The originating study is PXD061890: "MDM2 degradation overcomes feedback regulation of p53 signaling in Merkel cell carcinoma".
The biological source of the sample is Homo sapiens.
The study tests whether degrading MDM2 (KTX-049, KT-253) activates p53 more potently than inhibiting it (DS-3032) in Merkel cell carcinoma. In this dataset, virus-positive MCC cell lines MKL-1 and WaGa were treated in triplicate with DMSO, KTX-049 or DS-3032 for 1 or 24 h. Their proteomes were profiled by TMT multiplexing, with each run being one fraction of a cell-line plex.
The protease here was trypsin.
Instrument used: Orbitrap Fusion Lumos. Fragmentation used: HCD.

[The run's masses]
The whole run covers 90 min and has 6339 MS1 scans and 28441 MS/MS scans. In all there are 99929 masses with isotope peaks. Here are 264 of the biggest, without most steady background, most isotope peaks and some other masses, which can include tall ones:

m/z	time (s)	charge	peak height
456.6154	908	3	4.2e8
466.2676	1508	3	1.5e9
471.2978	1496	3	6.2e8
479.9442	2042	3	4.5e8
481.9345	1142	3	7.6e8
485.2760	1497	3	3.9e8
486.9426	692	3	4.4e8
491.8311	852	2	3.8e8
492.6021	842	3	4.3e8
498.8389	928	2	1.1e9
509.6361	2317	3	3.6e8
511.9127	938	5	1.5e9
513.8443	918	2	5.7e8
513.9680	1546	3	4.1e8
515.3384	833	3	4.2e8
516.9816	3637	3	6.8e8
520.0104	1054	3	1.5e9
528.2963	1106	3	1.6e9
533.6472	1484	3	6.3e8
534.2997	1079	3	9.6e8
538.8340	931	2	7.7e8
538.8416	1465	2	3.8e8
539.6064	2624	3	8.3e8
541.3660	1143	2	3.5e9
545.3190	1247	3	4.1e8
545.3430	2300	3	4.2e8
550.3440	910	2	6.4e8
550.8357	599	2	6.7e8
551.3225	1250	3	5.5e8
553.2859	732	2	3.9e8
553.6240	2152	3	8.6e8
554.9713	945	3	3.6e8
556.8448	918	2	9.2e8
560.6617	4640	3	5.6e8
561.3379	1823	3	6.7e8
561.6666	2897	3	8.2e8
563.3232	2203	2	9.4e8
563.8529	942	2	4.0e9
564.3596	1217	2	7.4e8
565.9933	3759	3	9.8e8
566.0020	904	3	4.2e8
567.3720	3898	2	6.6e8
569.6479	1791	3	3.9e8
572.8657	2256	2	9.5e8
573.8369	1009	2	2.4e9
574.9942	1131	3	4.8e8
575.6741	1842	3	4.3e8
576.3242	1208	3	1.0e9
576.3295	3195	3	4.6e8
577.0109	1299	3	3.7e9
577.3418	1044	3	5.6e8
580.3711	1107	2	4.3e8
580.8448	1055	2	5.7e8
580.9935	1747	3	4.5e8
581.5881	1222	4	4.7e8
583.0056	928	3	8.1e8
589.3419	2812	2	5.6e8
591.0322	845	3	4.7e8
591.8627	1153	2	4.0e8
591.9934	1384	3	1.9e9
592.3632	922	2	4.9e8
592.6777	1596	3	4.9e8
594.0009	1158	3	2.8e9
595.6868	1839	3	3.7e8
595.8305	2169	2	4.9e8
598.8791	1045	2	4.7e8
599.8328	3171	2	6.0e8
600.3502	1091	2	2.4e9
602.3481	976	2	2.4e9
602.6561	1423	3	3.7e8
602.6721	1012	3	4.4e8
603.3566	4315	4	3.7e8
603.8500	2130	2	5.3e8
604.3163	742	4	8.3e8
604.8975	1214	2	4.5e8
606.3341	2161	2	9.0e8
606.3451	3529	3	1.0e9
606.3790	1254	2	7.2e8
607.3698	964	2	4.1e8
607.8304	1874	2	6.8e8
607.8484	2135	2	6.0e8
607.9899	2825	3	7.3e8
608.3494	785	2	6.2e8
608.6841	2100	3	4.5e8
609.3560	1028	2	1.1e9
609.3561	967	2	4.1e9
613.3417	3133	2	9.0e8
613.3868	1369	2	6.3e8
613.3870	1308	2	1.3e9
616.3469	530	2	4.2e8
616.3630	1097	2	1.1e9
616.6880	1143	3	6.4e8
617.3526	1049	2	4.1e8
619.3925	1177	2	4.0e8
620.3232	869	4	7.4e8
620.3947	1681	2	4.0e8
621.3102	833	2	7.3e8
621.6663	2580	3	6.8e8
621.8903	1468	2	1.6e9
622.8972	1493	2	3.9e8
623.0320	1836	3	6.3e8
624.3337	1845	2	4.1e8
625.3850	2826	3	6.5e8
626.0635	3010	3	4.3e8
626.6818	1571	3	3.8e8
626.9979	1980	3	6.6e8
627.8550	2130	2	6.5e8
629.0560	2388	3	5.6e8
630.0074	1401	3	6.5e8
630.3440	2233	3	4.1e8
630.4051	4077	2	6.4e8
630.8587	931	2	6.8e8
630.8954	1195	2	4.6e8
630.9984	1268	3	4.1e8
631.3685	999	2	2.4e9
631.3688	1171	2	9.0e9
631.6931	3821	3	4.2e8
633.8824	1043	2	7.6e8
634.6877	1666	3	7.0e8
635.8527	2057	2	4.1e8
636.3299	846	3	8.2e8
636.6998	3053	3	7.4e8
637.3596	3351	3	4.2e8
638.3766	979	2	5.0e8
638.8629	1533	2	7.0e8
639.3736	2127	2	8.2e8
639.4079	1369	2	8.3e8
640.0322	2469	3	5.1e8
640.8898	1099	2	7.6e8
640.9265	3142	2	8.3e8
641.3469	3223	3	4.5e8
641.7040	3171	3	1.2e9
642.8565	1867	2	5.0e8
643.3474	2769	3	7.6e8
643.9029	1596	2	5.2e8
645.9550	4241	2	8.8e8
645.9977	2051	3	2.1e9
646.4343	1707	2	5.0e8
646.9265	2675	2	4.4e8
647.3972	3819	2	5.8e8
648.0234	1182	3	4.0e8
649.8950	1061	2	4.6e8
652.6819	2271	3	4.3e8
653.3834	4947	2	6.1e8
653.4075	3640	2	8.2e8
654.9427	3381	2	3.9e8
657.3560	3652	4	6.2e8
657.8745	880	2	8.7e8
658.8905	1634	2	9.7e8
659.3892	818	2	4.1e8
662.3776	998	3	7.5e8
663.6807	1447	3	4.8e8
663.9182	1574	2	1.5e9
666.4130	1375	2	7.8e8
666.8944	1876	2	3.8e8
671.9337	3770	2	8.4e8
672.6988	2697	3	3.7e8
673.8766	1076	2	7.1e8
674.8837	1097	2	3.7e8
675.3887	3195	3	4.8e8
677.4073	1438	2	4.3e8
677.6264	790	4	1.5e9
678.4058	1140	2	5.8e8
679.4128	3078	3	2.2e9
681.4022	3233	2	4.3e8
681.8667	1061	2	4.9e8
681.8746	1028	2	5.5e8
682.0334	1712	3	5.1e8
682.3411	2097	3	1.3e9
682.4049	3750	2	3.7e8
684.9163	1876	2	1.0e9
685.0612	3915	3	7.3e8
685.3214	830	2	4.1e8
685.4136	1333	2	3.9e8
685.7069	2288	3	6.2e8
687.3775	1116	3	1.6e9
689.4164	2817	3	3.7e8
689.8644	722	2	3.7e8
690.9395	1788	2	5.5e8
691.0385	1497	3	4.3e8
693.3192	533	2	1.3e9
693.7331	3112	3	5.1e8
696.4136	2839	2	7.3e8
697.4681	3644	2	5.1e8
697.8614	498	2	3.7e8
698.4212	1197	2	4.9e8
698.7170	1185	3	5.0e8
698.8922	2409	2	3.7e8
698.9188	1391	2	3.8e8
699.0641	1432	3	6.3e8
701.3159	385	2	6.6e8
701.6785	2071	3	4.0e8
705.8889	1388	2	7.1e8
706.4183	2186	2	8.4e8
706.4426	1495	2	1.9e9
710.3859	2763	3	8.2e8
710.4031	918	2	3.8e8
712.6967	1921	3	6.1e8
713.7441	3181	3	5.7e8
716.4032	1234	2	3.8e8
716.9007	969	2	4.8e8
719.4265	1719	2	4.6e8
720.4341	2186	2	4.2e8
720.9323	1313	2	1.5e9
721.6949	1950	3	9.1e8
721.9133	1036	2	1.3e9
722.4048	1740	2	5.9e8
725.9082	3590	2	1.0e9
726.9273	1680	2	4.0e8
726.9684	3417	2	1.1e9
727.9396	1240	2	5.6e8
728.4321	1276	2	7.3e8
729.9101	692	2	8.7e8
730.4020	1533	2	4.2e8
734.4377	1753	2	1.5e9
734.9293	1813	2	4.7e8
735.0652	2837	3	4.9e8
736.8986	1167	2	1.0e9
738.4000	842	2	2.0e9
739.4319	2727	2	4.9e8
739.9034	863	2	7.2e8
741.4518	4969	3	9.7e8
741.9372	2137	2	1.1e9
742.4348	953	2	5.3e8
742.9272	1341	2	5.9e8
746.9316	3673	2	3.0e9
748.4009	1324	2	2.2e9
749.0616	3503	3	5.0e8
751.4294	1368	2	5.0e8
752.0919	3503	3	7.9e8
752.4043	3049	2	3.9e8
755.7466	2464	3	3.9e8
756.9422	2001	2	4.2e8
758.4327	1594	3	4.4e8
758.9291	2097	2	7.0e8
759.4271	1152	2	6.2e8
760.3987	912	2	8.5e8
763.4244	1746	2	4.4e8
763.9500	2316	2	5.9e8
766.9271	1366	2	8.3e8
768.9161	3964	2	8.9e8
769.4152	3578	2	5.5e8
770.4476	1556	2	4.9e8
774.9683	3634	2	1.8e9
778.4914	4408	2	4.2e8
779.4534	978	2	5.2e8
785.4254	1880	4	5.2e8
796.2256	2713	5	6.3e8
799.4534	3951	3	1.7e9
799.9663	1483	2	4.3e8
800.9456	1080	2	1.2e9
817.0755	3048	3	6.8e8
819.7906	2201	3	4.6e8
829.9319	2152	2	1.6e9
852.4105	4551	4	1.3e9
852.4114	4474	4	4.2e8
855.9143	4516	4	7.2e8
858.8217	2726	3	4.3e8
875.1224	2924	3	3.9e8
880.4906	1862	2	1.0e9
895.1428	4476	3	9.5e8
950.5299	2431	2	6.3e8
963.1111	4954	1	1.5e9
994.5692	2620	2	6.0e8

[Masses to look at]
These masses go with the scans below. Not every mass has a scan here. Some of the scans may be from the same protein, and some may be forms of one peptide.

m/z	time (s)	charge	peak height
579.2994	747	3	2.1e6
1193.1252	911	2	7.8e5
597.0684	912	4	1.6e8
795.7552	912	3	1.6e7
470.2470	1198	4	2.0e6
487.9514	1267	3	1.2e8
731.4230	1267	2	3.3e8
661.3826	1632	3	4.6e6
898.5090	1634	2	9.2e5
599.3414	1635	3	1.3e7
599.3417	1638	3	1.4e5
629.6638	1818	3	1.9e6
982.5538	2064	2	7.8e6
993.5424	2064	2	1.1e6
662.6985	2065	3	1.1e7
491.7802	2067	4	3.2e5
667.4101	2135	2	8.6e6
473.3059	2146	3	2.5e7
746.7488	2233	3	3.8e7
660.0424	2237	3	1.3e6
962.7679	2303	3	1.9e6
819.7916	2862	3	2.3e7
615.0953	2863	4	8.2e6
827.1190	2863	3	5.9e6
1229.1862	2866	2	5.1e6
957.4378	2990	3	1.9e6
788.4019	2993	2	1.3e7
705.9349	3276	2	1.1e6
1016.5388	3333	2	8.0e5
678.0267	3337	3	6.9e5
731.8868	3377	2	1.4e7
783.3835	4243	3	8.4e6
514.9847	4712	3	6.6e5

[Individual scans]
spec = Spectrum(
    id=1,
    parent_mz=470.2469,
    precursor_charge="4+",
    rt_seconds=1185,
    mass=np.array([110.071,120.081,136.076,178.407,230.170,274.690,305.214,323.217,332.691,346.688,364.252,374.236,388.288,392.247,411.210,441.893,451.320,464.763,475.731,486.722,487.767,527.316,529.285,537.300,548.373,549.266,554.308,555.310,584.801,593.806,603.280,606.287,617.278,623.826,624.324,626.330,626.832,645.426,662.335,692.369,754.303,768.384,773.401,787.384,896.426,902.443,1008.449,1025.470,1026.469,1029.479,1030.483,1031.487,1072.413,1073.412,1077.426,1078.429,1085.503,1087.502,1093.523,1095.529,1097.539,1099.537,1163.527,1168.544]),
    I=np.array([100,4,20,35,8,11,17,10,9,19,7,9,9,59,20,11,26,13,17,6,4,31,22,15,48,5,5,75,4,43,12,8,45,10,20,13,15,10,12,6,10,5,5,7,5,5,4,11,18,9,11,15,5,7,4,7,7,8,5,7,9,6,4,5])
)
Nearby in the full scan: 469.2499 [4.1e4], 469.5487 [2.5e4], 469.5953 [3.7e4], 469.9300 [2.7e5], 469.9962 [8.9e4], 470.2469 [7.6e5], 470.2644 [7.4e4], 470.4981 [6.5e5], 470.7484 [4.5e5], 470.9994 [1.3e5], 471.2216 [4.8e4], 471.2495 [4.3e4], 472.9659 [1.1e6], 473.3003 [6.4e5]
Ranked matches: unidentified

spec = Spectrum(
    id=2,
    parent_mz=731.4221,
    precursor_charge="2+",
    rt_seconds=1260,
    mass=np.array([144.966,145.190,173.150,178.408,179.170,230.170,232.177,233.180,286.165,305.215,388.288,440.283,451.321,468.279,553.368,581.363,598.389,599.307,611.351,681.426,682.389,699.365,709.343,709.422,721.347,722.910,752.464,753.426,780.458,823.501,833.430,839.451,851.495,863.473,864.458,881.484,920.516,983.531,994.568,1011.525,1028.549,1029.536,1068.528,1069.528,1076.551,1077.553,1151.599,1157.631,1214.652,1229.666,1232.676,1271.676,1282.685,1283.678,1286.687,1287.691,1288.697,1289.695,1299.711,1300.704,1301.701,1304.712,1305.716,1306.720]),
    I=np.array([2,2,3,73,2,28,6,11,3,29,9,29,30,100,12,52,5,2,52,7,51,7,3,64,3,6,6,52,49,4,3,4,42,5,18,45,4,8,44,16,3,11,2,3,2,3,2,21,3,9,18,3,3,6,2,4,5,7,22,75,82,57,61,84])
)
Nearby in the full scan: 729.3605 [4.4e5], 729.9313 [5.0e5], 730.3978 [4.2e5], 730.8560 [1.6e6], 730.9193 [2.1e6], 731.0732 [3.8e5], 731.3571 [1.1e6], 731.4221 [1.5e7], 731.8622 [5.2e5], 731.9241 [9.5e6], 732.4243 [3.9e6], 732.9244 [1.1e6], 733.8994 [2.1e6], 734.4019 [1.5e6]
Ranked matches:
1. (tmtpro)-YIQAAC(cam)K(tmtpro): 0.99
Peak assignments: 451.321 y1 +K(tmtpro); 611.351 y2 +C(cam); 682.389 y3 +A; 753.426 y4 +A; 881.484 y5 +Q; 994.568 y6 +I; 468.279 b1 +(tmtpro)-Y; 581.363 b2 +I; 709.422 b3 +Q; 780.458 b4 +A; 851.495 b5 +A; 1011.525 b6 +C(cam); 864.458 y5-NH3; 440.283 a1; 553.368 a2; 681.426 a3; 752.464 a4; 823.501 a5; 983.531 a6; 722.910 precursor-NH3^2+; 305.215 whole tag

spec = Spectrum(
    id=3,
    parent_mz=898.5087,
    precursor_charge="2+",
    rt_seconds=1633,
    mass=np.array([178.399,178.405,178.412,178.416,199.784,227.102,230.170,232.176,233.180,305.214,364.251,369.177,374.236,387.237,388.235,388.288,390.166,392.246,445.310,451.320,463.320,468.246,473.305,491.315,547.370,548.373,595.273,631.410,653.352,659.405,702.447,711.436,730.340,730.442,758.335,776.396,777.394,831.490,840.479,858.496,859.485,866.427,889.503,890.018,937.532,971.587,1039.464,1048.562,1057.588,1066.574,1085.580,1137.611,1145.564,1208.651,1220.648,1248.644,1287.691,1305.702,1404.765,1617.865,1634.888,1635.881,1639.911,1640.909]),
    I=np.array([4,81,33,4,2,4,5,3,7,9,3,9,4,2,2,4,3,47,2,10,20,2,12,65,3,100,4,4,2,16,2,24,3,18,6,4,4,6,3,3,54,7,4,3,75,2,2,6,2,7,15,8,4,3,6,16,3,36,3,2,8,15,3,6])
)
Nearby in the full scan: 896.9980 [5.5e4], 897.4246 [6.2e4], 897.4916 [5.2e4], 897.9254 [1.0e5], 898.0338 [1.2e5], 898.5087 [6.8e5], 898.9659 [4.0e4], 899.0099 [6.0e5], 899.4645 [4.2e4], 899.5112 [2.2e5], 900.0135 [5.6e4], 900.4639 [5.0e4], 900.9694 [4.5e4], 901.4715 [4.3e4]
Ranked matches:
1. (tmtpro)-SVPAAEPEYPK(tmtpro): 0.99
Peak assignments: 451.320 y1 +K(tmtpro); 548.373 y2 +P; 711.436 y3 +Y; 840.479 y4 +E; 937.532 y5 +P; 1066.574 y6 +E; 1137.611 y7 +A; 1208.651 y8 +A; 1305.702 y9 +P; 653.352 y9^2+; 1404.765 y10 +V; 392.246 b1 +(tmtpro)-S; 491.315 b2 +V; 659.405 b4 +PA; 730.442 b5 +A; 859.485 b6 +E; 1085.580 b8 +PE; 1248.644 b9 +Y; 1048.562 y6-H2O; 1287.691 y9-H2O; 473.305 b2-H2O; 364.251 a1; 463.320 a2; 631.410 a4; 702.447 a5; 831.490 a6; 1057.588 a8; 1220.648 a9; 889.503 precursor-H2O^2+; 227.102 EP internal; 369.177 PAAE internal; 390.166 PEY internal; 595.273 PAAEPE internal; 305.214 whole tag

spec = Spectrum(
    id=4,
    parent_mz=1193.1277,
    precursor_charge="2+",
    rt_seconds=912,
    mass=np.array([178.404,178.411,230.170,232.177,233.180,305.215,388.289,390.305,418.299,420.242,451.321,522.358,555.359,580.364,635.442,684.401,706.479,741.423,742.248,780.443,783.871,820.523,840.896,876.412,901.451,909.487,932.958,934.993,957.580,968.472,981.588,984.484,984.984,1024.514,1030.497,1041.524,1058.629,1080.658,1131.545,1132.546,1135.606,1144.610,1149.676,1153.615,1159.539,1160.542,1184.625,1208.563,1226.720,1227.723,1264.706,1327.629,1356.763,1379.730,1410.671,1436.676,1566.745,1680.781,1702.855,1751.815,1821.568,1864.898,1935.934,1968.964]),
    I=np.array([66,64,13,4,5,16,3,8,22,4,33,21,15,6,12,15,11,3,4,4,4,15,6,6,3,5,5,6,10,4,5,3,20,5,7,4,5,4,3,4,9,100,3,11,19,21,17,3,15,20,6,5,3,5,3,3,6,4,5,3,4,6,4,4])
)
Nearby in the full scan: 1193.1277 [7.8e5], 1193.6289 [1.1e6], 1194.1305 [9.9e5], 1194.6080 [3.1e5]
Ranked matches:
1. (tmtpro)-IHEGC(cam)EEPATHNALAK(tmtpro): 0.99
Peak assignments: 451.321 y1 +K(tmtpro); 522.358 y2 +A; 635.442 y3 +L; 706.479 y4 +A; 820.523 y5 +N; 957.580 y6 +H; 1058.629 y7 +T; 1226.720 y9 +PA; 984.484 y15^2+; 418.299 b1 +(tmtpro)-I; 555.359 b2 +H; 684.401 b3 +E; 741.423 b4 +G; 901.451 b5 +C(cam); 1030.497 b6 +E; 1159.539 b7 +E; 1327.629 b9 +PA; 1410.671 b10-H2O; 390.305 a1; 1131.545 a7; 1184.625 precursor-NH3^2+; 305.215 whole tag; 1132.546 a7 isotope; 1160.542 b7 isotope; 1227.723 y9 isotope

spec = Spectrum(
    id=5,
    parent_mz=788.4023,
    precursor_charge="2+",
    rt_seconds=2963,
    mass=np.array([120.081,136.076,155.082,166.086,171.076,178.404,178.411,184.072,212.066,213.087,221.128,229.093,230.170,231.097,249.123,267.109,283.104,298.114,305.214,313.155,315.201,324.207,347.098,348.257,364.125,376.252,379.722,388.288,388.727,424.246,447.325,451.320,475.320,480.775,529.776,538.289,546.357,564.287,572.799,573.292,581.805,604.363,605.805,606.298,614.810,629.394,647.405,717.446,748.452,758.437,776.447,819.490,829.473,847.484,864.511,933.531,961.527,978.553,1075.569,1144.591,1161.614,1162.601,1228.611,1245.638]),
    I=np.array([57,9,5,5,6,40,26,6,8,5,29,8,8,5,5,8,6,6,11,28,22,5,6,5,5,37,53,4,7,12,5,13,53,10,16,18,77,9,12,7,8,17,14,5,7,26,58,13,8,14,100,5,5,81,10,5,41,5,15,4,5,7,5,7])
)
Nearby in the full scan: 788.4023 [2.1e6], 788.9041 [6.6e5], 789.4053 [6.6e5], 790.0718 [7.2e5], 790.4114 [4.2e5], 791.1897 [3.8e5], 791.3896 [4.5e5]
Ranked matches: no reliable match

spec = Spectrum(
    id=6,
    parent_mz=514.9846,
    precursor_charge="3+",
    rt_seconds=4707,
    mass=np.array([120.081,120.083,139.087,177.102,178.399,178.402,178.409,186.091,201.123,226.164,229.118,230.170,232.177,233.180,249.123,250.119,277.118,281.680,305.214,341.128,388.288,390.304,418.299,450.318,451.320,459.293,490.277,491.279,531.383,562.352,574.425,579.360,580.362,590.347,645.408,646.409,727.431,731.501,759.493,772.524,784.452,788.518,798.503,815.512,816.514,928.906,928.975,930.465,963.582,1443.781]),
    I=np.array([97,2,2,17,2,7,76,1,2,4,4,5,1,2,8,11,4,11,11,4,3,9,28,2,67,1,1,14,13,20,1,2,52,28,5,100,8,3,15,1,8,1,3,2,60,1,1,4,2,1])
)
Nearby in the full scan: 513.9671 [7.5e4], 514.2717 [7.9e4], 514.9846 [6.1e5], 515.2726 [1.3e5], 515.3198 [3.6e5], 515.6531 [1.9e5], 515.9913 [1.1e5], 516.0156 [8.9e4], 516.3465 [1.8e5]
Ranked matches:
1. (tmtpro)-ILDLGFEK(tmtpro): 0.99
Peak assignments: 451.320 y1 +K(tmtpro); 226.164 y1^2+; 580.362 y2 +E; 727.431 y3 +F; 784.452 y4 +G; 418.299 b1 +(tmtpro)-I; 531.383 b2 +L; 646.409 b3 +D; 759.493 b4 +L; 816.514 b5 +G; 963.582 b6 +F; 562.352 y2-H2O; 281.680 y2-H2O^2+; 798.503 b5-H2O; 390.304 a1; 731.501 a4; 788.518 a5; 201.123 LD-CO internal; 229.118 LD internal; 249.123 FE-CO internal; 277.118 FE internal; 120.081 imm. F; 305.214 whole tag

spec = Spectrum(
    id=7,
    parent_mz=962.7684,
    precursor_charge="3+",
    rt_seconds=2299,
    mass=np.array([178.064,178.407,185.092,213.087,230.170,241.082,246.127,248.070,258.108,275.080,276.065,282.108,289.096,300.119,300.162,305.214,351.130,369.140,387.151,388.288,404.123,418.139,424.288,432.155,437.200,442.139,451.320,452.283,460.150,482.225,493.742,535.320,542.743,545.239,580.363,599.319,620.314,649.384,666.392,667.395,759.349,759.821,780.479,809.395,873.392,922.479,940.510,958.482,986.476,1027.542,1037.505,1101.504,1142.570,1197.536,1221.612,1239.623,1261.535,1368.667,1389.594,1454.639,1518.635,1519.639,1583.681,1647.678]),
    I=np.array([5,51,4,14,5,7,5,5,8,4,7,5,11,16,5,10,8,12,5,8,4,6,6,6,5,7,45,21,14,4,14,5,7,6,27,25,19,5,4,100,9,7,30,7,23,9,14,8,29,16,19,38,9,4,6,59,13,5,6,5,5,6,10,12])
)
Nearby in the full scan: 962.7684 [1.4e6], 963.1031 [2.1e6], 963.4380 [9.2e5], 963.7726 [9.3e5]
Ranked matches:
1. (tmtpro)-FM(ox)C(cam)NLDC(cam)QEEPDSC(cam)ISEK(tmtpro): 0.99
Peak assignments: 451.320 y1 +K(tmtpro); 580.363 y2 +E; 667.395 y3 +S; 780.479 y4 +I; 940.510 y5 +C(cam); 1027.542 y6 +S; 1142.570 y7 +D; 1239.623 y8 +P; 620.314 y8^2+; 1368.667 y9 +E; 452.283 b1 +(tmtpro)-F; 599.319 b2 +M(ox); 759.349 b3 +C(cam); 873.392 b4 +N; 986.476 b5 +L; 1101.504 b6 +D; 1261.535 b7 +C(cam); 1389.594 b8 +Q; 1518.635 b9 +E; 1647.678 b10 +E; 649.384 y3-H2O; 1221.612 y8-H2O; 535.320 b2-CH4SO; 809.395 b4-CH4SO; 922.479 b5-CH4SO; 1037.505 b6-CH4SO; 1197.536 b7-CH4SO; 1454.639 b9-CH4SO; 1583.681 b10-CH4SO; 424.288 a1; 958.482 a5; 185.092 PD-CO internal; 213.087 PD internal; 248.070 SC(cam) internal; 258.108 QE internal; 275.080 C(cam)N internal; 276.065 DC(cam) internal; 282.108 PDS-H2O internal; 289.096 C(cam)Q internal; 300.119 PDS internal; 369.140 QEE-H2O internal; 387.151 QEE internal; 404.123 DC(cam)Q internal; 418.139 C(cam)QE internal; 460.150 PDSC(cam) internal; 305.214 whole tag; 1519.639 b9 isotope

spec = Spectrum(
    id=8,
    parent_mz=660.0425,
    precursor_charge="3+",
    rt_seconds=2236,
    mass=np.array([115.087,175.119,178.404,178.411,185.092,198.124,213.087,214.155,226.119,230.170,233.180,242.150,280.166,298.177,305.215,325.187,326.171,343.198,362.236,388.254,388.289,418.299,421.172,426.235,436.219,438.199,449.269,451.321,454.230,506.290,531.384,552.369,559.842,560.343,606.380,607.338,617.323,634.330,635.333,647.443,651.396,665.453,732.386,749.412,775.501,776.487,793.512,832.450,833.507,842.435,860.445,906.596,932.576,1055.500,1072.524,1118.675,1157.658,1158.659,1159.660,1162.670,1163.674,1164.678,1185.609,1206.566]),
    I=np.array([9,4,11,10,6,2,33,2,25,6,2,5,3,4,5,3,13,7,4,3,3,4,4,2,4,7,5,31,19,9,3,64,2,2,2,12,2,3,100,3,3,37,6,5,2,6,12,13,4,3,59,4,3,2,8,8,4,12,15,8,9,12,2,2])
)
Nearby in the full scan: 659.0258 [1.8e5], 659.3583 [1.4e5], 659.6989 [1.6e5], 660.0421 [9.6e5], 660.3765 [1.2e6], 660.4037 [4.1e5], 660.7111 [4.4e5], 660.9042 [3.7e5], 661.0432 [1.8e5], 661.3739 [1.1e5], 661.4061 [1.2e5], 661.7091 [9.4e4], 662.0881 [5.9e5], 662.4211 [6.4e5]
Ranked matches:
1. (tmtpro)-GSGEPQPDLQLTK(tmtpro): 0.99
Peak assignments: 451.321 y1 +K(tmtpro); 552.369 y2 +T; 665.453 y3 +L; 793.512 y4 +Q; 906.596 y5 +L; 1118.675 y7 +PD; 559.842 y7^2+; 362.236 b1 +(tmtpro)-G; 449.269 b2 +S; 506.290 b3 +G; 635.333 b4 +E; 732.386 b5 +P; 860.445 b6 +Q; 1072.524 b8 +PD; 1185.609 b9 +L; 647.443 y3-H2O; 775.501 y4-H2O; 776.487 y4-NH3; 388.254 y4-H2O^2+; 617.323 b4-H2O; 842.435 b6-H2O; 1055.500 b8-NH3; 607.338 a4; 832.450 a6; 185.092 PD-CO internal; 198.124 PQ-CO internal; 213.087 PD internal; 214.155 LQ-CO internal; 226.119 PQ internal; 242.150 LQ internal; 325.187 QLT-H2O internal; 326.171 PDL internal; 343.198 QLT internal; 438.199 PQPD internal; 454.230 QPDL internal; 305.215 whole tag; 560.343 y7^2+ isotope

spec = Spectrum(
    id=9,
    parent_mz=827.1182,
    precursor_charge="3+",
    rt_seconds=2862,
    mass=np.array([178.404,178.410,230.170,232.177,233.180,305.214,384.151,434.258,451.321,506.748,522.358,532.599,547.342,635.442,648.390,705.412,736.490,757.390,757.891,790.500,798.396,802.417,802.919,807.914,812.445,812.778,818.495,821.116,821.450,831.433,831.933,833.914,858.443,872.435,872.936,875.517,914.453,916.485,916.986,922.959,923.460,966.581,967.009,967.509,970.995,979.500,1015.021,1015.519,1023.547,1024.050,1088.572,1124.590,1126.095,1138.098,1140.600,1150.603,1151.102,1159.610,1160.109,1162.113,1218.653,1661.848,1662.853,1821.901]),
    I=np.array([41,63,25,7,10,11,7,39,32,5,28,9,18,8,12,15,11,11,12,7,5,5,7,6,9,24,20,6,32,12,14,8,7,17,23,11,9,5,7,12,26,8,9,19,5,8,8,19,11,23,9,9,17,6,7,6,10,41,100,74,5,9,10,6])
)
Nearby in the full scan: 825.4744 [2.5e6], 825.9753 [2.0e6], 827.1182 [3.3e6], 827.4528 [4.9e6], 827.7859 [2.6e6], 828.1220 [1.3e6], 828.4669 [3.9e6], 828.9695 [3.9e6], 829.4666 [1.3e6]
Ranked matches:
1. (tmtpro)-EITGIGPSTTTETETIAK(tmtpro) with a sodium ion in place of a proton (+21.982 Da); the site is not settled: 0.90
Peak assignments: 451.321 y1 +K(tmtpro); 522.358 y2 +A; 635.442 y3 +I; 736.490 y4 +T; 966.581 y6 +TE; 1218.653 y8 +TE(na); 802.919 y12^2+; 1661.848 y13 +G; 831.433 y13^2+; 916.485 y15^2+ +GI; 967.009 y16^2+ +T; 1023.547 y17^2+ +I; 434.258 b1 +(tmtpro)-E; 547.342 b2 +I; 648.390 b3 +T; 705.412 b4 +G; 818.495 b5 +I; 875.517 b6 +G; 790.500 a5; 821.116 precursor-H2O^3+; 821.450 precursor-NH3^3+; 305.214 whole tag; 831.933 y13^2+ isotope; 916.986 y15^2+ isotope; 967.509 y16^2+ isotope; 1024.050 y17^2+ isotope; 1662.853 y13 isotope

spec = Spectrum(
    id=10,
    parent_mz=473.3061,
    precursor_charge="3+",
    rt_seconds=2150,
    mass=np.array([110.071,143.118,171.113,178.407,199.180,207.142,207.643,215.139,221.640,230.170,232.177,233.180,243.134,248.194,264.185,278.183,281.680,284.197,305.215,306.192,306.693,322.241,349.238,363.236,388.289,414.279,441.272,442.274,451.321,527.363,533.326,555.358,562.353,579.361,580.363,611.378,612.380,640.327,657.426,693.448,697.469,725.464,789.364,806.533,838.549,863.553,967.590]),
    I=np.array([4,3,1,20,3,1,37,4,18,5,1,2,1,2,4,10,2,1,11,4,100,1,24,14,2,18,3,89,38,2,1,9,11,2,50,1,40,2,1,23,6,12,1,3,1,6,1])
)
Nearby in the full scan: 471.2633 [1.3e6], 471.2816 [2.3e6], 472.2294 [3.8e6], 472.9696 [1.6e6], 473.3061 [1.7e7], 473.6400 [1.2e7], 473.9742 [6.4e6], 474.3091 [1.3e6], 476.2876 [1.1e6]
Ranked matches:
1. (tmtpro)-HLGLLEK(tmtpro): 0.99
Peak assignments: 451.321 y1 +K(tmtpro); 580.363 y2 +E; 693.448 y3 +L; 806.533 y4 +L; 863.553 y5 +G; 442.274 b1 +(tmtpro)-H; 221.640 b1^2+; 555.358 b2 +L; 278.183 b2^2+; 612.380 b3 +G; 306.693 b3^2+; 725.464 b4 +L; 363.236 b4^2+; 838.549 b5 +L; 967.590 b6 +E; 562.353 y2-H2O; 281.680 y2-H2O^2+; 414.279 a1; 527.363 a2; 697.469 a4; 143.118 LG-CO internal; 171.113 LG internal; 215.139 LE-CO internal; 243.134 LE internal; 284.197 LGL internal; 110.071 imm. H; 305.215 whole tag

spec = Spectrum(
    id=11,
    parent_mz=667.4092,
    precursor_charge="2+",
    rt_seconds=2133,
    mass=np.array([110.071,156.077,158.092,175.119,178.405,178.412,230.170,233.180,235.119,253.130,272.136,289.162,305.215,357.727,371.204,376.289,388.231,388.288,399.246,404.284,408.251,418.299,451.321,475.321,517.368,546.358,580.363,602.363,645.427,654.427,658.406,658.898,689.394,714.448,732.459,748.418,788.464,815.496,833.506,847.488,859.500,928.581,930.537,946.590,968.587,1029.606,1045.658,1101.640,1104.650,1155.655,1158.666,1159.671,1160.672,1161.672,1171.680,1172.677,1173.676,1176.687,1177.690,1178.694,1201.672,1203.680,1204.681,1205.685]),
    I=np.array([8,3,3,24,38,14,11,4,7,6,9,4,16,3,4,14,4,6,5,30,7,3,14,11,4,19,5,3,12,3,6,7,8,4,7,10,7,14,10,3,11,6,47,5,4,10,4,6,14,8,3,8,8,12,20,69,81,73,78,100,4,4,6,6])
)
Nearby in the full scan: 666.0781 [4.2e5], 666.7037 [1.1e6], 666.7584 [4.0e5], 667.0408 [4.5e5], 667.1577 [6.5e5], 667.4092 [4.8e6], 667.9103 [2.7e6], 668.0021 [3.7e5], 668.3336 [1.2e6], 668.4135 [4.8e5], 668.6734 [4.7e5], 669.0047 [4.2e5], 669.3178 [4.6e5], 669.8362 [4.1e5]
Ranked matches:
1. (tmtpro)-VAAVSTIVNR: 0.99
Peak assignments: 175.119 y1 +R; 289.162 y2 +N; 388.231 y3 +V; 602.363 y5 +TI; 689.394 y6 +S; 788.464 y7 +V; 859.500 y8 +A; 930.537 y9 +A; 404.284 b1 +(tmtpro)-V; 475.321 b2 +A; 546.358 b3 +A; 645.427 b4 +V; 732.459 b5 +S; 833.506 b6 +T; 946.590 b7 +I; 1045.658 b8 +V; 158.092 y1-NH3; 272.136 y2-NH3; 371.204 y3-NH3; 714.448 b5-H2O; 815.496 b6-H2O; 928.581 b7-H2O; 376.289 a1; 658.406 precursor-H2O^2+; 658.898 precursor-NH3^2+; 305.215 whole tag

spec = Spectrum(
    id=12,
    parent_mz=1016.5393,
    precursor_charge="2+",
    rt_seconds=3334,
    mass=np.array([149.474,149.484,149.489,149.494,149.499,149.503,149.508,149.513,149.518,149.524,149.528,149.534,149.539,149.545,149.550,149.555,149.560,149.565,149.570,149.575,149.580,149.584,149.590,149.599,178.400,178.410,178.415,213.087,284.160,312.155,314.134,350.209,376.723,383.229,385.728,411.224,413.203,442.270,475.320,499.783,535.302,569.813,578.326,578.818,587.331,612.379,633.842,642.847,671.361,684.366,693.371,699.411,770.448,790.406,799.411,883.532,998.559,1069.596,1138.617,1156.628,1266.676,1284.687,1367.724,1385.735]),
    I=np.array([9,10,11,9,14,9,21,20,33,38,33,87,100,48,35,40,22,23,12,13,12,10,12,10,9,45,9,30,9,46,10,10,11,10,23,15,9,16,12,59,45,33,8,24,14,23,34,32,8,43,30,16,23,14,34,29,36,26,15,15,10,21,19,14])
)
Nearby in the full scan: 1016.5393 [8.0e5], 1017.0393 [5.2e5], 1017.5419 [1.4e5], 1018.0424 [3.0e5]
Ranked matches:
1. (tmtpro)-GIHSAIDASQTPDVVFA: 0.99
Peak assignments: 475.320 b2 +(tmtpro)-GI; 612.379 b3 +H; 699.411 b4 +S; 770.448 b5 +A; 883.532 b6 +I; 998.559 b7 +D; 1069.596 b8 +A; 535.302 b8^2+; 1156.628 b9 +S; 578.818 b9^2+; 1284.687 b10 +Q; 642.847 b10^2+; 1385.735 b11 +T; 693.371 b11^2+; 799.411 b13^2+ +PD; 1138.617 b9-H2O; 569.813 b9-H2O^2+; 1266.676 b10-H2O; 633.842 b10-H2O^2+; 1367.724 b11-H2O; 684.366 b11-H2O^2+; 790.406 b13-H2O^2+; 312.155 PDV internal; 314.134 TPD internal; 411.224 PDVV internal; 413.203 TPDV internal

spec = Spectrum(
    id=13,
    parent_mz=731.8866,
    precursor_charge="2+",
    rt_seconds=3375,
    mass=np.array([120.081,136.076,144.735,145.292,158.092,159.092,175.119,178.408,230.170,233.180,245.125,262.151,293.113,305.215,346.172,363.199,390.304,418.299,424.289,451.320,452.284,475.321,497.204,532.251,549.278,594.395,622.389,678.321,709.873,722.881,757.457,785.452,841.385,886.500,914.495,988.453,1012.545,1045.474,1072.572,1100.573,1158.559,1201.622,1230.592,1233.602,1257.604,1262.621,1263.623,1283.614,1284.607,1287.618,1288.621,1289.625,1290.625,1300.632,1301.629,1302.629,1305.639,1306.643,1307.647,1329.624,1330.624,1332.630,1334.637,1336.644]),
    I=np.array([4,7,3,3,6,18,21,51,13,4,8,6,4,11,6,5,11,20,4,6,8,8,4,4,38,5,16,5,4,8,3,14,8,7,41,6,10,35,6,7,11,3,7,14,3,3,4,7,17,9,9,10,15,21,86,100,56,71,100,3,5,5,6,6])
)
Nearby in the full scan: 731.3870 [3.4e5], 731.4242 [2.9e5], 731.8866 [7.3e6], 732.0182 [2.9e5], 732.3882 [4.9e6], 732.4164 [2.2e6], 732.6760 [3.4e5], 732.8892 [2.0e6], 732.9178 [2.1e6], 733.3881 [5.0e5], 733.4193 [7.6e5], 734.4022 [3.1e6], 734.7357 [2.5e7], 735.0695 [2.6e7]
Ranked matches:
1. (tmtpro)-LGFYEWTSR: 0.99
Peak assignments: 175.119 y1 +R; 262.151 y2 +S; 363.199 y3 +T; 549.278 y4 +W; 678.321 y5 +E; 841.385 y6 +Y; 988.453 y7 +F; 1045.474 y8 +G; 418.299 b1 +(tmtpro)-L; 475.321 b2 +G; 622.389 b3 +F; 785.452 b4 +Y; 914.495 b5 +E; 1100.573 b6 +W; 1201.622 b7 +T; 158.092 y1-NH3; 245.125 y2-NH3; 346.172 y3-NH3; 532.251 y4-NH3; 390.304 a1; 594.395 a3; 757.457 a4; 886.500 a5; 722.881 precursor-H2O^2+; 497.204 GFYE internal; 120.081 imm. F; 136.076 imm. Y; 159.092 imm. W; 305.215 whole tag

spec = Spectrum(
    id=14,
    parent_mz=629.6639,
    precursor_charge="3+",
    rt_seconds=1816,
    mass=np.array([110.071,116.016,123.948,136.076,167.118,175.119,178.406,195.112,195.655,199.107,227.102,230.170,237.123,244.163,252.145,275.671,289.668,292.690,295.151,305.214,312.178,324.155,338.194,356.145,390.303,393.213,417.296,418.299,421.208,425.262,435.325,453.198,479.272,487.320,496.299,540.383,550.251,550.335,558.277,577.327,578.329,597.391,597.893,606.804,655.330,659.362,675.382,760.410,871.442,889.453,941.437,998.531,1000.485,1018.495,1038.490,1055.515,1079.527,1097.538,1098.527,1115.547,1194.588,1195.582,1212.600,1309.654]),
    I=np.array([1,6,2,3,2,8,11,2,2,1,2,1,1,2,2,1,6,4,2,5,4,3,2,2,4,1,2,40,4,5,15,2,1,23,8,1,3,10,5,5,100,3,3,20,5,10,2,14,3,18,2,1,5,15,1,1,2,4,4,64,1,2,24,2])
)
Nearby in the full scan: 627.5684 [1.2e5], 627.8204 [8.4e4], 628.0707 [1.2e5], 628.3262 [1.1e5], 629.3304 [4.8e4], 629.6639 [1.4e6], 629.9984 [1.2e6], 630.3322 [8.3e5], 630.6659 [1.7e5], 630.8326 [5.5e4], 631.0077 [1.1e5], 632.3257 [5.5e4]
Ranked matches:
1. (tmtpro)-LC(cam)PPPEETYALHR: 0.99
Peak assignments: 175.119 y1 +R; 312.178 y2 +H; 425.262 y3 +L; 496.299 y4 +A; 659.362 y5 +Y; 760.410 y6 +T; 889.453 y7 +E; 1018.495 y8 +E; 1115.547 y9 +P; 558.277 y9^2+; 1212.600 y10 +P; 606.804 y10^2+; 1309.654 y11 +P; 655.330 y11^2+; 418.299 b1 +(tmtpro)-L; 578.329 b2 +C(cam); 675.382 b3 +P; 998.531 b6 +PPE; 295.151 y2-NH3; 479.272 y4-NH3; 871.442 y7-H2O; 1000.485 y8-H2O; 1097.538 y9-H2O; 1098.527 y9-NH3; 1194.588 y10-H2O; 1195.582 y10-NH3; 390.303 a1; 550.335 a2; 167.118 PP-CO internal; 195.112 PP internal; 199.107 PE-CO internal; 227.102 PE internal; 324.155 PPE internal; 356.145 PEE internal; 421.208 PPPE internal; 453.198 PPEE internal; 550.251 PPPEE internal; 110.071 imm. H; 136.076 imm. Y; 305.214 whole tag

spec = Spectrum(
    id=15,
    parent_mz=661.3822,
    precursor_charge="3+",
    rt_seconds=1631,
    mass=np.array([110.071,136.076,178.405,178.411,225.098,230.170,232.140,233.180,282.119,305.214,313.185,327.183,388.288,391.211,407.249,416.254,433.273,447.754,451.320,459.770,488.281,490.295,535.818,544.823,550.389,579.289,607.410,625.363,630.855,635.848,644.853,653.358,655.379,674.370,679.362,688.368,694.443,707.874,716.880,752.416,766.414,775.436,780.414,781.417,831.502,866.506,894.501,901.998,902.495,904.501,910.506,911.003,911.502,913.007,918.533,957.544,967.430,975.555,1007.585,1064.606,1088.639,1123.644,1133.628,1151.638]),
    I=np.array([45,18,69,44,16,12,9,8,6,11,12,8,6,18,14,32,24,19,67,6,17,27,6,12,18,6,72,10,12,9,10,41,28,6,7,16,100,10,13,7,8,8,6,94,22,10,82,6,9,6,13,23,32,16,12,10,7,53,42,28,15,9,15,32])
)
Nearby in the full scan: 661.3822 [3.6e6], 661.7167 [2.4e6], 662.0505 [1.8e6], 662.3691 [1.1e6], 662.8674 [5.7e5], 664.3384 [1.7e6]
Ranked matches:
1. (tmtpro)-QGYQLIGSHSGVK(tmtpro): 0.99
Peak assignments: 451.320 y1 +K(tmtpro); 550.389 y2 +V; 607.410 y3 +G; 694.443 y4 +S; 831.502 y5 +H; 416.254 y5^2+; 918.533 y6 +S; 459.770 y6^2+; 975.555 y7 +G; 488.281 y7^2+; 1088.639 y8 +I; 544.823 y8^2+; 775.436 y12^2+; 433.273 b1 +(tmtpro)-Q; 490.295 b2 +G; 653.358 b3 +Y; 781.417 b4 +Q; 894.501 b5 +L; 1007.585 b6 +I; 1064.606 b7 +G; 1151.638 b8 +S; 644.853 b9^2+ +H; 688.368 b10^2+ +S; 716.880 b11^2+ +G; 766.414 b12^2+ +V; 407.249 y5-H2O^2+; 957.544 y7-H2O; 535.818 y8-H2O^2+; 1133.628 b8-H2O; 635.848 b9-H2O^2+; 679.362 b10-H2O^2+; 707.874 b11-H2O^2+; 625.363 a3; 866.506 a5; 1123.644 a8; 655.379 precursor-H2O^3+; 225.098 SH internal; 282.119 GSH internal; 110.071 imm. H; 136.076 imm. Y; 305.214 whole tag

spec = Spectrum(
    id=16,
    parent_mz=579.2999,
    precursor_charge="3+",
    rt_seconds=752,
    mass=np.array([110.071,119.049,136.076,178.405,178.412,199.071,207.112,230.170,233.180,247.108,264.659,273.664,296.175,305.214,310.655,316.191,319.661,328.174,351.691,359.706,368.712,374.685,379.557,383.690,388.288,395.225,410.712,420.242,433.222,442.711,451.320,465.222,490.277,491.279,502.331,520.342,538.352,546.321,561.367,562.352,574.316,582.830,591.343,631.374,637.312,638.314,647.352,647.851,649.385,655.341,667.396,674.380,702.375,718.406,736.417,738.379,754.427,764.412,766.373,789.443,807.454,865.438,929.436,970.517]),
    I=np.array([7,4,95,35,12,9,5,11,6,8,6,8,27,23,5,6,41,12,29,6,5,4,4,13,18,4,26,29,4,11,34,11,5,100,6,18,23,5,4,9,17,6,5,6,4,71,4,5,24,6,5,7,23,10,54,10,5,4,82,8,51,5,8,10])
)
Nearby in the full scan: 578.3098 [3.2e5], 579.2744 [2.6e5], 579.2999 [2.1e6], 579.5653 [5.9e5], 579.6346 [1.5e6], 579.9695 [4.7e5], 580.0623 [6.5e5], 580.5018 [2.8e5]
Ranked matches: unassigned

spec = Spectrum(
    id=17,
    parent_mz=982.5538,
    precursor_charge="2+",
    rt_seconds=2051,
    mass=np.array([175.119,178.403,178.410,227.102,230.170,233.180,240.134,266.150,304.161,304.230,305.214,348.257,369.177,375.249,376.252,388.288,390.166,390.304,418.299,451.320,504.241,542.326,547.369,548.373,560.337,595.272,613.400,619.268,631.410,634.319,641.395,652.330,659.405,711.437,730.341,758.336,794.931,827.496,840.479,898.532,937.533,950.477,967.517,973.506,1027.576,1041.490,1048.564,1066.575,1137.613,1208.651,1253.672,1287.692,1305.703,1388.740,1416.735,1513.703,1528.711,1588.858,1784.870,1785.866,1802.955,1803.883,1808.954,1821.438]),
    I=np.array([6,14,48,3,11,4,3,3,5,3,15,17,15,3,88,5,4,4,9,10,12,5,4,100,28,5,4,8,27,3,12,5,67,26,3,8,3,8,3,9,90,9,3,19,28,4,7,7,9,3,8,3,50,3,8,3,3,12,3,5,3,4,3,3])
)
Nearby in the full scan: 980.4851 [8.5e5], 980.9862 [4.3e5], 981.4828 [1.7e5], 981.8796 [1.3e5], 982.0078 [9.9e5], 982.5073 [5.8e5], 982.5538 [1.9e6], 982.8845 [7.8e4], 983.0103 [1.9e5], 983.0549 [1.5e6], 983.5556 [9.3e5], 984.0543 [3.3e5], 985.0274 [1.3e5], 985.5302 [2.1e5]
Compared with scan 3, this peptide measures about 168.09 Da heavier. The peaks in common include that scan's y2, y3, y4, y5, y6, y7, y8 and y9. Moved by the same mass: that scan's b1 to 560.337 (b3 here), b2 to 659.405 (b4 here), b4 to 827.496 (b6 here), b5 to 898.532 (b7 here), b6 to 1027.576 (b8 here).
Ranked matches:
1. (tmtpro)-APSVPAAEPEYPK(tmtpro): 0.99
Peak assignments: 451.320 y1 +K(tmtpro); 548.373 y2 +P; 711.437 y3 +Y; 840.479 y4 +E; 937.533 y5 +P; 1066.575 y6 +E; 1137.613 y7 +A; 1208.651 y8 +A; 1305.703 y9 +P; 1588.858 y12 +PSV; 794.931 y12^2+; 376.252 b1 +(tmtpro)-A; 560.337 b3 +PS; 659.405 b4 +V; 827.496 b6 +PA; 898.532 b7 +A; 1027.576 b8 +E; 1253.672 b10 +PE; 1416.735 b11 +Y; 1048.564 y6-H2O; 1287.692 y9-H2O; 542.326 b3-H2O; 641.395 b4-H2O; 348.257 a1; 631.410 a4; 1388.740 a11; 227.102 EP internal; 240.134 PAA internal; 369.177 PAAE internal; 390.166 PEY internal; 595.272 PAAEPE internal; 305.214 whole tag

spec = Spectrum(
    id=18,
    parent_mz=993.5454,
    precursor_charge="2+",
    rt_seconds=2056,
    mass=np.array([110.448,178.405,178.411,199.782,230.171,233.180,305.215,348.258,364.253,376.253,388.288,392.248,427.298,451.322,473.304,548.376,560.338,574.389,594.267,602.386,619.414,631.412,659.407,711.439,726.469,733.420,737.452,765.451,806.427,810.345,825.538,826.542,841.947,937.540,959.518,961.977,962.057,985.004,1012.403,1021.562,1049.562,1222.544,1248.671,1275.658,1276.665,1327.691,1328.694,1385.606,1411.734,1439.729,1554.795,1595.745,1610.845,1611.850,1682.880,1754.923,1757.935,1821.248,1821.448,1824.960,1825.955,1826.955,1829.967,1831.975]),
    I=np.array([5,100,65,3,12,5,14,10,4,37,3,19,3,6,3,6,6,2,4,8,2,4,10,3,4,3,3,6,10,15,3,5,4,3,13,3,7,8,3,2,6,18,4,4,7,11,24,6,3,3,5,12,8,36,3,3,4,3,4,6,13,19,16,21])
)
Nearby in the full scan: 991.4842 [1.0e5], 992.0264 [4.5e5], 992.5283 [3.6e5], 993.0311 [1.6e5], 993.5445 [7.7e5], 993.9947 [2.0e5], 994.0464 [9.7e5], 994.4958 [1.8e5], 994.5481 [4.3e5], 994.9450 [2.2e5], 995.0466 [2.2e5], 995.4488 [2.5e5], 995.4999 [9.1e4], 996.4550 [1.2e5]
Relative to scan 17, this peptide measures about 21.98 Da heavier. The peaks in common include that scan's b1, b3, b4, y1, y2 and y3. Moved by the same mass: that scan's b10 to 1275.658, y5 to 959.518, y9 to 1327.691, y12 to 1610.845.
Ranked matches:
1. (tmtpro)-APSVPAAEPEYPK(tmtpro) with a sodium ion in place of a proton (+21.982 Da); the site is not settled: 0.90
Peak assignments: 451.322 y1 +K(tmtpro); 548.376 y2 +P; 711.439 y3 +Y; 959.518 y5 +PE(na); 1327.691 y9; 1610.845 y12 +PSV; 376.253 b1 +(tmtpro)-A; 473.304 b2 +P; 560.338 b3 +S; 659.407 b4 +V; 1275.658 b10; 348.258 a1; 631.412 a4; 305.215 whole tag

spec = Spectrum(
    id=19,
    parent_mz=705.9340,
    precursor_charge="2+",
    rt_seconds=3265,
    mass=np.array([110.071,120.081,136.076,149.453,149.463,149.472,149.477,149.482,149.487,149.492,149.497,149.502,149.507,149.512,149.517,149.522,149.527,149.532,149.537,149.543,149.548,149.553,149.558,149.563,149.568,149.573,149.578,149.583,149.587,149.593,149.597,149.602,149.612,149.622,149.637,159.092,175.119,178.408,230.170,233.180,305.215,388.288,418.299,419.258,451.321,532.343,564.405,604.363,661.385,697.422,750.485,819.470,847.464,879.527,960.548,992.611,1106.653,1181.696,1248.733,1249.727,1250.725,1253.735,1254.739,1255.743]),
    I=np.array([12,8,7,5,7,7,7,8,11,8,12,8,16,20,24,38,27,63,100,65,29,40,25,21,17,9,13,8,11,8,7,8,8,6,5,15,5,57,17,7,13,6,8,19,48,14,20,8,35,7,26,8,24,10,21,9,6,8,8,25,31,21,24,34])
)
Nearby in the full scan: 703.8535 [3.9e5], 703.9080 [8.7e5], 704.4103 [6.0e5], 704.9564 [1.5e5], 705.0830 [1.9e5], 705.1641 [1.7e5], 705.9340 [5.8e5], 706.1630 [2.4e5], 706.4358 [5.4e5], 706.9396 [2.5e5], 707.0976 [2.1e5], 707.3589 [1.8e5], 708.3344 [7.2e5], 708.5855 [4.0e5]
Ranked matches:
1. (tmtpro)-GGLEWLK(tmtpro): 0.98
Peak assignments: 451.321 y1 +K(tmtpro); 564.405 y2 +L; 750.485 y3 +W; 879.527 y4 +E; 992.611 y5 +L; 419.258 b2 +(tmtpro)-GG; 532.343 b3 +L; 661.385 b4 +E; 847.464 b5 +W; 960.548 b6 +L; 819.470 a5; 697.422 precursor-NH3^2+; 159.092 imm. W; 305.215 whole tag

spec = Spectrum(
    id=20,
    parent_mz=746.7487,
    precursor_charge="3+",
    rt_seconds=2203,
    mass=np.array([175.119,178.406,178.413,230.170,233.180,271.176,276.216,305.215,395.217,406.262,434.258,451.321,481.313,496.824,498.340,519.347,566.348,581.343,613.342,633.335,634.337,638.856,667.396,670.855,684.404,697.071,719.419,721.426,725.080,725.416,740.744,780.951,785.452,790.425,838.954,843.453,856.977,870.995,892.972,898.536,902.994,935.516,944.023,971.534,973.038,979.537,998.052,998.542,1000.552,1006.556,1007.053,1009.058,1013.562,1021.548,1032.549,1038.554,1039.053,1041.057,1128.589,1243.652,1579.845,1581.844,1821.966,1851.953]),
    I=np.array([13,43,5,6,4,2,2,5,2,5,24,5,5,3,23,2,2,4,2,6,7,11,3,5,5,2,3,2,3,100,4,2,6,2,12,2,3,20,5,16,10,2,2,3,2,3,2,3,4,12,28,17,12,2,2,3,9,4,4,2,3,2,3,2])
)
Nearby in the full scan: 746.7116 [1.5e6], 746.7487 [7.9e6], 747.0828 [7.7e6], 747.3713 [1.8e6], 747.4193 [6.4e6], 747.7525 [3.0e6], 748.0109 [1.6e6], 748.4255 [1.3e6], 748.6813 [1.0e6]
Ranked matches:
1. (tmtpro)-EPM(ox)K(tmtpro)DDITGEPLIR: 0.99
Peak assignments: 175.119 y1 +R; 498.340 y4 +PLI; 684.404 y6 +GE; 785.452 y7 +T; 898.536 y8 +I; 1013.562 y9 +D; 1128.589 y10 +D; 780.951 y11^2+ +K(tmtpro); 902.994 y13^2+ +PM(ox); 434.258 b1 +(tmtpro)-E; 613.342 b5^2+; 670.855 b6^2+ +D; 271.176 y2-NH3; 481.313 y4-NH3; 870.995 y13-CH4SO^2+; 406.262 a1; 725.416 precursor-CH4SO^3+; 740.744 precursor-H2O^3+; 305.215 whole tag

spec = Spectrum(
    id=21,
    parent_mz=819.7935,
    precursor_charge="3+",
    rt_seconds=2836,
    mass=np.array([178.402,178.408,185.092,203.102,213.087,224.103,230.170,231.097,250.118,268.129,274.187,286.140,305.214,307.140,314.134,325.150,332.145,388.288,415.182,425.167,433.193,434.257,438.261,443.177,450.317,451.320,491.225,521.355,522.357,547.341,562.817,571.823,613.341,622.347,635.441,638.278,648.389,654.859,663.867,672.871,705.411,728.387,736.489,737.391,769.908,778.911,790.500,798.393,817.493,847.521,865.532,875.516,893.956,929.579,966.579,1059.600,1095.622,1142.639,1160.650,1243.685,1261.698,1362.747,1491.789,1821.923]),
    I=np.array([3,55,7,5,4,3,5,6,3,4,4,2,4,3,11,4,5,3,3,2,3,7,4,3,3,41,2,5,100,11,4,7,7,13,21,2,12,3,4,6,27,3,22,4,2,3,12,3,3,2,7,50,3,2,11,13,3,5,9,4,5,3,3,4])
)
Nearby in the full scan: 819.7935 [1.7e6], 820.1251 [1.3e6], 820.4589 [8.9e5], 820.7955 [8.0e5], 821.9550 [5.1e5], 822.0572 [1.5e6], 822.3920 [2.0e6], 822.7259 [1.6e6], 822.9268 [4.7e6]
Relative to scan 9, this peptide measures about 21.97 Da lighter. Shared peaks include that scan's b3, b4, b6, y1, y2, y3, y4 and y6.
Ranked matches:
1. (tmtpro)-EITGIGPSTTTETETIAK(tmtpro): 0.99
Peak assignments: 451.320 y1 +K(tmtpro); 522.357 y2 +A; 635.441 y3 +I; 736.489 y4 +T; 865.532 y5 +E; 966.579 y6 +T; 1095.622 y7 +E; 434.257 b1 +(tmtpro)-E; 547.341 b2 +I; 648.389 b3 +T; 705.411 b4 +G; 875.516 b6 +IG; 1059.600 b8 +PS; 1160.650 b9 +T; 1261.698 b10 +T; 1362.747 b11 +T; 1491.789 b12 +E; 847.521 y5-H2O; 1142.639 b9-H2O; 1243.685 b10-H2O; 185.092 PS internal; 203.102 TT internal; 213.087 TE-H2O internal; 231.097 TE internal; 268.129 PST-H2O internal; 286.140 PST internal; 314.134 TTE-H2O internal; 332.145 TTE internal; 433.193 TTTE internal; 305.214 whole tag

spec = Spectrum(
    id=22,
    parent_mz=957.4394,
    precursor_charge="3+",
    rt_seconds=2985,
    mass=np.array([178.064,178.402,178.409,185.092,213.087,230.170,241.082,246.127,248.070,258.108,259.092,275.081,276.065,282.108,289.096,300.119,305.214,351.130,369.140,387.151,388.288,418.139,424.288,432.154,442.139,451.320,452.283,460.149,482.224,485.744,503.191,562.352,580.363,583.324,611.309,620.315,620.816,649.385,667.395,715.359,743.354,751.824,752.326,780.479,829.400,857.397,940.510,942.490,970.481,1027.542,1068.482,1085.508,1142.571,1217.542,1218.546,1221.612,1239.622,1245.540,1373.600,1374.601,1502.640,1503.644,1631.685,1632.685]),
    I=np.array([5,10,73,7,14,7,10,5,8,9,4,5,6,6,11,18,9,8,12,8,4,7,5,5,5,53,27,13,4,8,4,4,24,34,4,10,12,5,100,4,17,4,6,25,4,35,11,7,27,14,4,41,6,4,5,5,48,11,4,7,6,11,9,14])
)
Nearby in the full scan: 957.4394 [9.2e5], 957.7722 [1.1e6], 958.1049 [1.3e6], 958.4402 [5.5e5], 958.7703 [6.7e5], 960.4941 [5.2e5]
Relative to scan 7, this peptide measures about 15.99 Da lighter. Shared peaks include that scan's y2, y3, y4, y5, y6, y7, y8 and y8^2+. Shifted by that mass: scan 7's b2 to 583.324, b3 to 743.354, b4 to 857.397, b5 to 970.481, b6 to 1085.508.
Ranked matches:
1. (tmtpro)-FMC(cam)NLDC(cam)QEEPDSC(cam)ISEK(tmtpro): 0.99
Peak assignments: 451.320 y1 +K(tmtpro); 580.363 y2 +E; 667.395 y3 +S; 780.479 y4 +I; 940.510 y5 +C(cam); 1027.542 y6 +S; 1142.571 y7 +D; 1239.622 y8 +P; 620.315 y8^2+; 452.283 b1 +(tmtpro)-F; 583.324 b2 +M; 743.354 b3 +C(cam); 857.397 b4 +N; 970.481 b5 +L; 1085.508 b6 +D; 1245.540 b7 +C(cam); 1373.600 b8 +Q; 1502.640 b9 +E; 1631.685 b10 +E; 562.352 y2-H2O; 649.385 y3-H2O; 1221.612 y8-H2O; 611.309 y8-H2O^2+; 1068.482 b6-NH3; 424.288 a1; 715.359 a3; 829.400 a4; 942.490 a5; 1217.542 a7; 185.092 PD-CO internal; 213.087 PD internal; 241.082 EE-H2O internal; 248.070 SC(cam) internal; 258.108 QE internal; 259.092 EE internal; 275.081 C(cam)N internal; 276.065 DC(cam) internal; 282.108 PDS-H2O internal; 289.096 C(cam)Q internal; 300.119 PDS internal; 369.140 QEE-H2O internal; 387.151 QEE internal; 418.139 C(cam)QE internal; 460.149 PDSC(cam) internal; 503.191 C(cam)NLD internal; 305.214 whole tag; 620.816 y8^2+ isotope; 1218.546 a7 isotope; 1374.601 b8 isotope; 1632.685 b10 isotope

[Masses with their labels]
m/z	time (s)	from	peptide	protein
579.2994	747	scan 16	unlabelled	-
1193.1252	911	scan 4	(tmtpro)-IHEGC(cam)EEPATHNALAK(tmtpro)	CLTC
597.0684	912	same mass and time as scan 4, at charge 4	(tmtpro)-IHEGC(cam)EEPATHNALAK(tmtpro)	CLTC
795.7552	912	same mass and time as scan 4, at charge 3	(tmtpro)-IHEGC(cam)EEPATHNALAK(tmtpro)	CLTC
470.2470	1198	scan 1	unlabelled	-
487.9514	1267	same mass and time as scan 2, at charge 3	(tmtpro)-YIQAAC(cam)K(tmtpro)	CLTC (or a close relative)
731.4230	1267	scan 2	(tmtpro)-YIQAAC(cam)K(tmtpro)	CLTC (or a close relative)
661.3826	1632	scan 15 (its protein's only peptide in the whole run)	(tmtpro)-QGYQLIGSHSGVK(tmtpro)	TYW1 (rests on one peptide)
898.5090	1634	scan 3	(tmtpro)-SVPAAEPEYPK(tmtpro)	AK2
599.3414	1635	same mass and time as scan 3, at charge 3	(tmtpro)-SVPAAEPEYPK(tmtpro)	AK2
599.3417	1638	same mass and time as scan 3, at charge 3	(tmtpro)-SVPAAEPEYPK(tmtpro)	AK2
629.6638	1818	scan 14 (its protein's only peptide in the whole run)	(tmtpro)-LC(cam)PPPEETYALHR	COQ8B (rests on one peptide)
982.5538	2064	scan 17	(tmtpro)-APSVPAAEPEYPK(tmtpro)	AK2
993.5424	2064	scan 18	(tmtpro)-APSVPAAEPEYPK(tmtpro) with a sodium ion in place of a proton (+21.982 Da); the site is not settled	AK2
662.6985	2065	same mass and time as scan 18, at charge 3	(tmtpro)-APSVPAAEPEYPK(tmtpro) with a sodium ion in place of a proton (+21.982 Da) (unlocalised)	AK2
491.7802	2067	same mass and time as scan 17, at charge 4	(tmtpro)-APSVPAAEPEYPK(tmtpro)	AK2
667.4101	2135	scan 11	(tmtpro)-VAAVSTIVNR	PNPLA8
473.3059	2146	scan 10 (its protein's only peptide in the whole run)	(tmtpro)-HLGLLEK(tmtpro)	UTP11 (rests on one peptide)
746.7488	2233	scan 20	(tmtpro)-EPM(ox)K(tmtpro)DDITGEPLIR	AK2
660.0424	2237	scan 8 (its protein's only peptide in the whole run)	(tmtpro)-GSGEPQPDLQLTK(tmtpro)	BICRAL (rests on one peptide)
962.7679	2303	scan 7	(tmtpro)-FM(ox)C(cam)NLDC(cam)QEEPDSC(cam)ISEK(tmtpro)	GLA
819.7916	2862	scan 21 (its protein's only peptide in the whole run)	(tmtpro)-EITGIGPSTTTETETIAK(tmtpro)	VPS26A (rests on one peptide)
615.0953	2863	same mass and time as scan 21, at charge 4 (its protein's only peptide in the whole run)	(tmtpro)-EITGIGPSTTTETETIAK(tmtpro)	VPS26A (rests on one peptide)
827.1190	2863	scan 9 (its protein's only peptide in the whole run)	(tmtpro)-EITGIGPSTTTETETIAK(tmtpro) and a sodium ion in place of a proton (+21.982 Da), position not fixed by the fragments	VPS26A (rests on one peptide)
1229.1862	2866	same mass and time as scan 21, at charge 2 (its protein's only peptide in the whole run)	(tmtpro)-EITGIGPSTTTETETIAK(tmtpro)	VPS26A (rests on one peptide)
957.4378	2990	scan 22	(tmtpro)-FMC(cam)NLDC(cam)QEEPDSC(cam)ISEK(tmtpro)	GLA
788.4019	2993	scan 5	unlabelled	-
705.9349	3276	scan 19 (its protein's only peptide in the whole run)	(tmtpro)-GGLEWLK(tmtpro)	CLCNKA (or a close relative) (rests on one peptide)
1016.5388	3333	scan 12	(tmtpro)-GIHSAIDASQTPDVVFA	AK2
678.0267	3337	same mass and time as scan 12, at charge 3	(tmtpro)-GIHSAIDASQTPDVVFA	AK2
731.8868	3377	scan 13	(tmtpro)-LGFYEWTSR	GLA
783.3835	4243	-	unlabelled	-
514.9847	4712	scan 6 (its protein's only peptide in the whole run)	(tmtpro)-ILDLGFEK(tmtpro)	DDX31 (rests on one peptide)

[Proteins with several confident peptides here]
- Scans 2 and 4: 2 peptides of Clathrin heavy chain 1 (CLTC, Q00610). These scans cover residues 731-737 and 866-881 of its 1675 residues. 1 of the peptides could also come from a close relative.
- Scans 3, 12, 17, 18 and 20: 4 peptides of Adenylate kinase 2, mitochondrial (AK2, P54819). These scans cover residues 2-14, 161-174 and 205-221 of its 239 residues.
- Scans 7, 13 and 22: 2 peptides of Alpha-galactosidase A (GLA, P06280). These scans cover residues 50-67 and 394-402 of its 429 residues.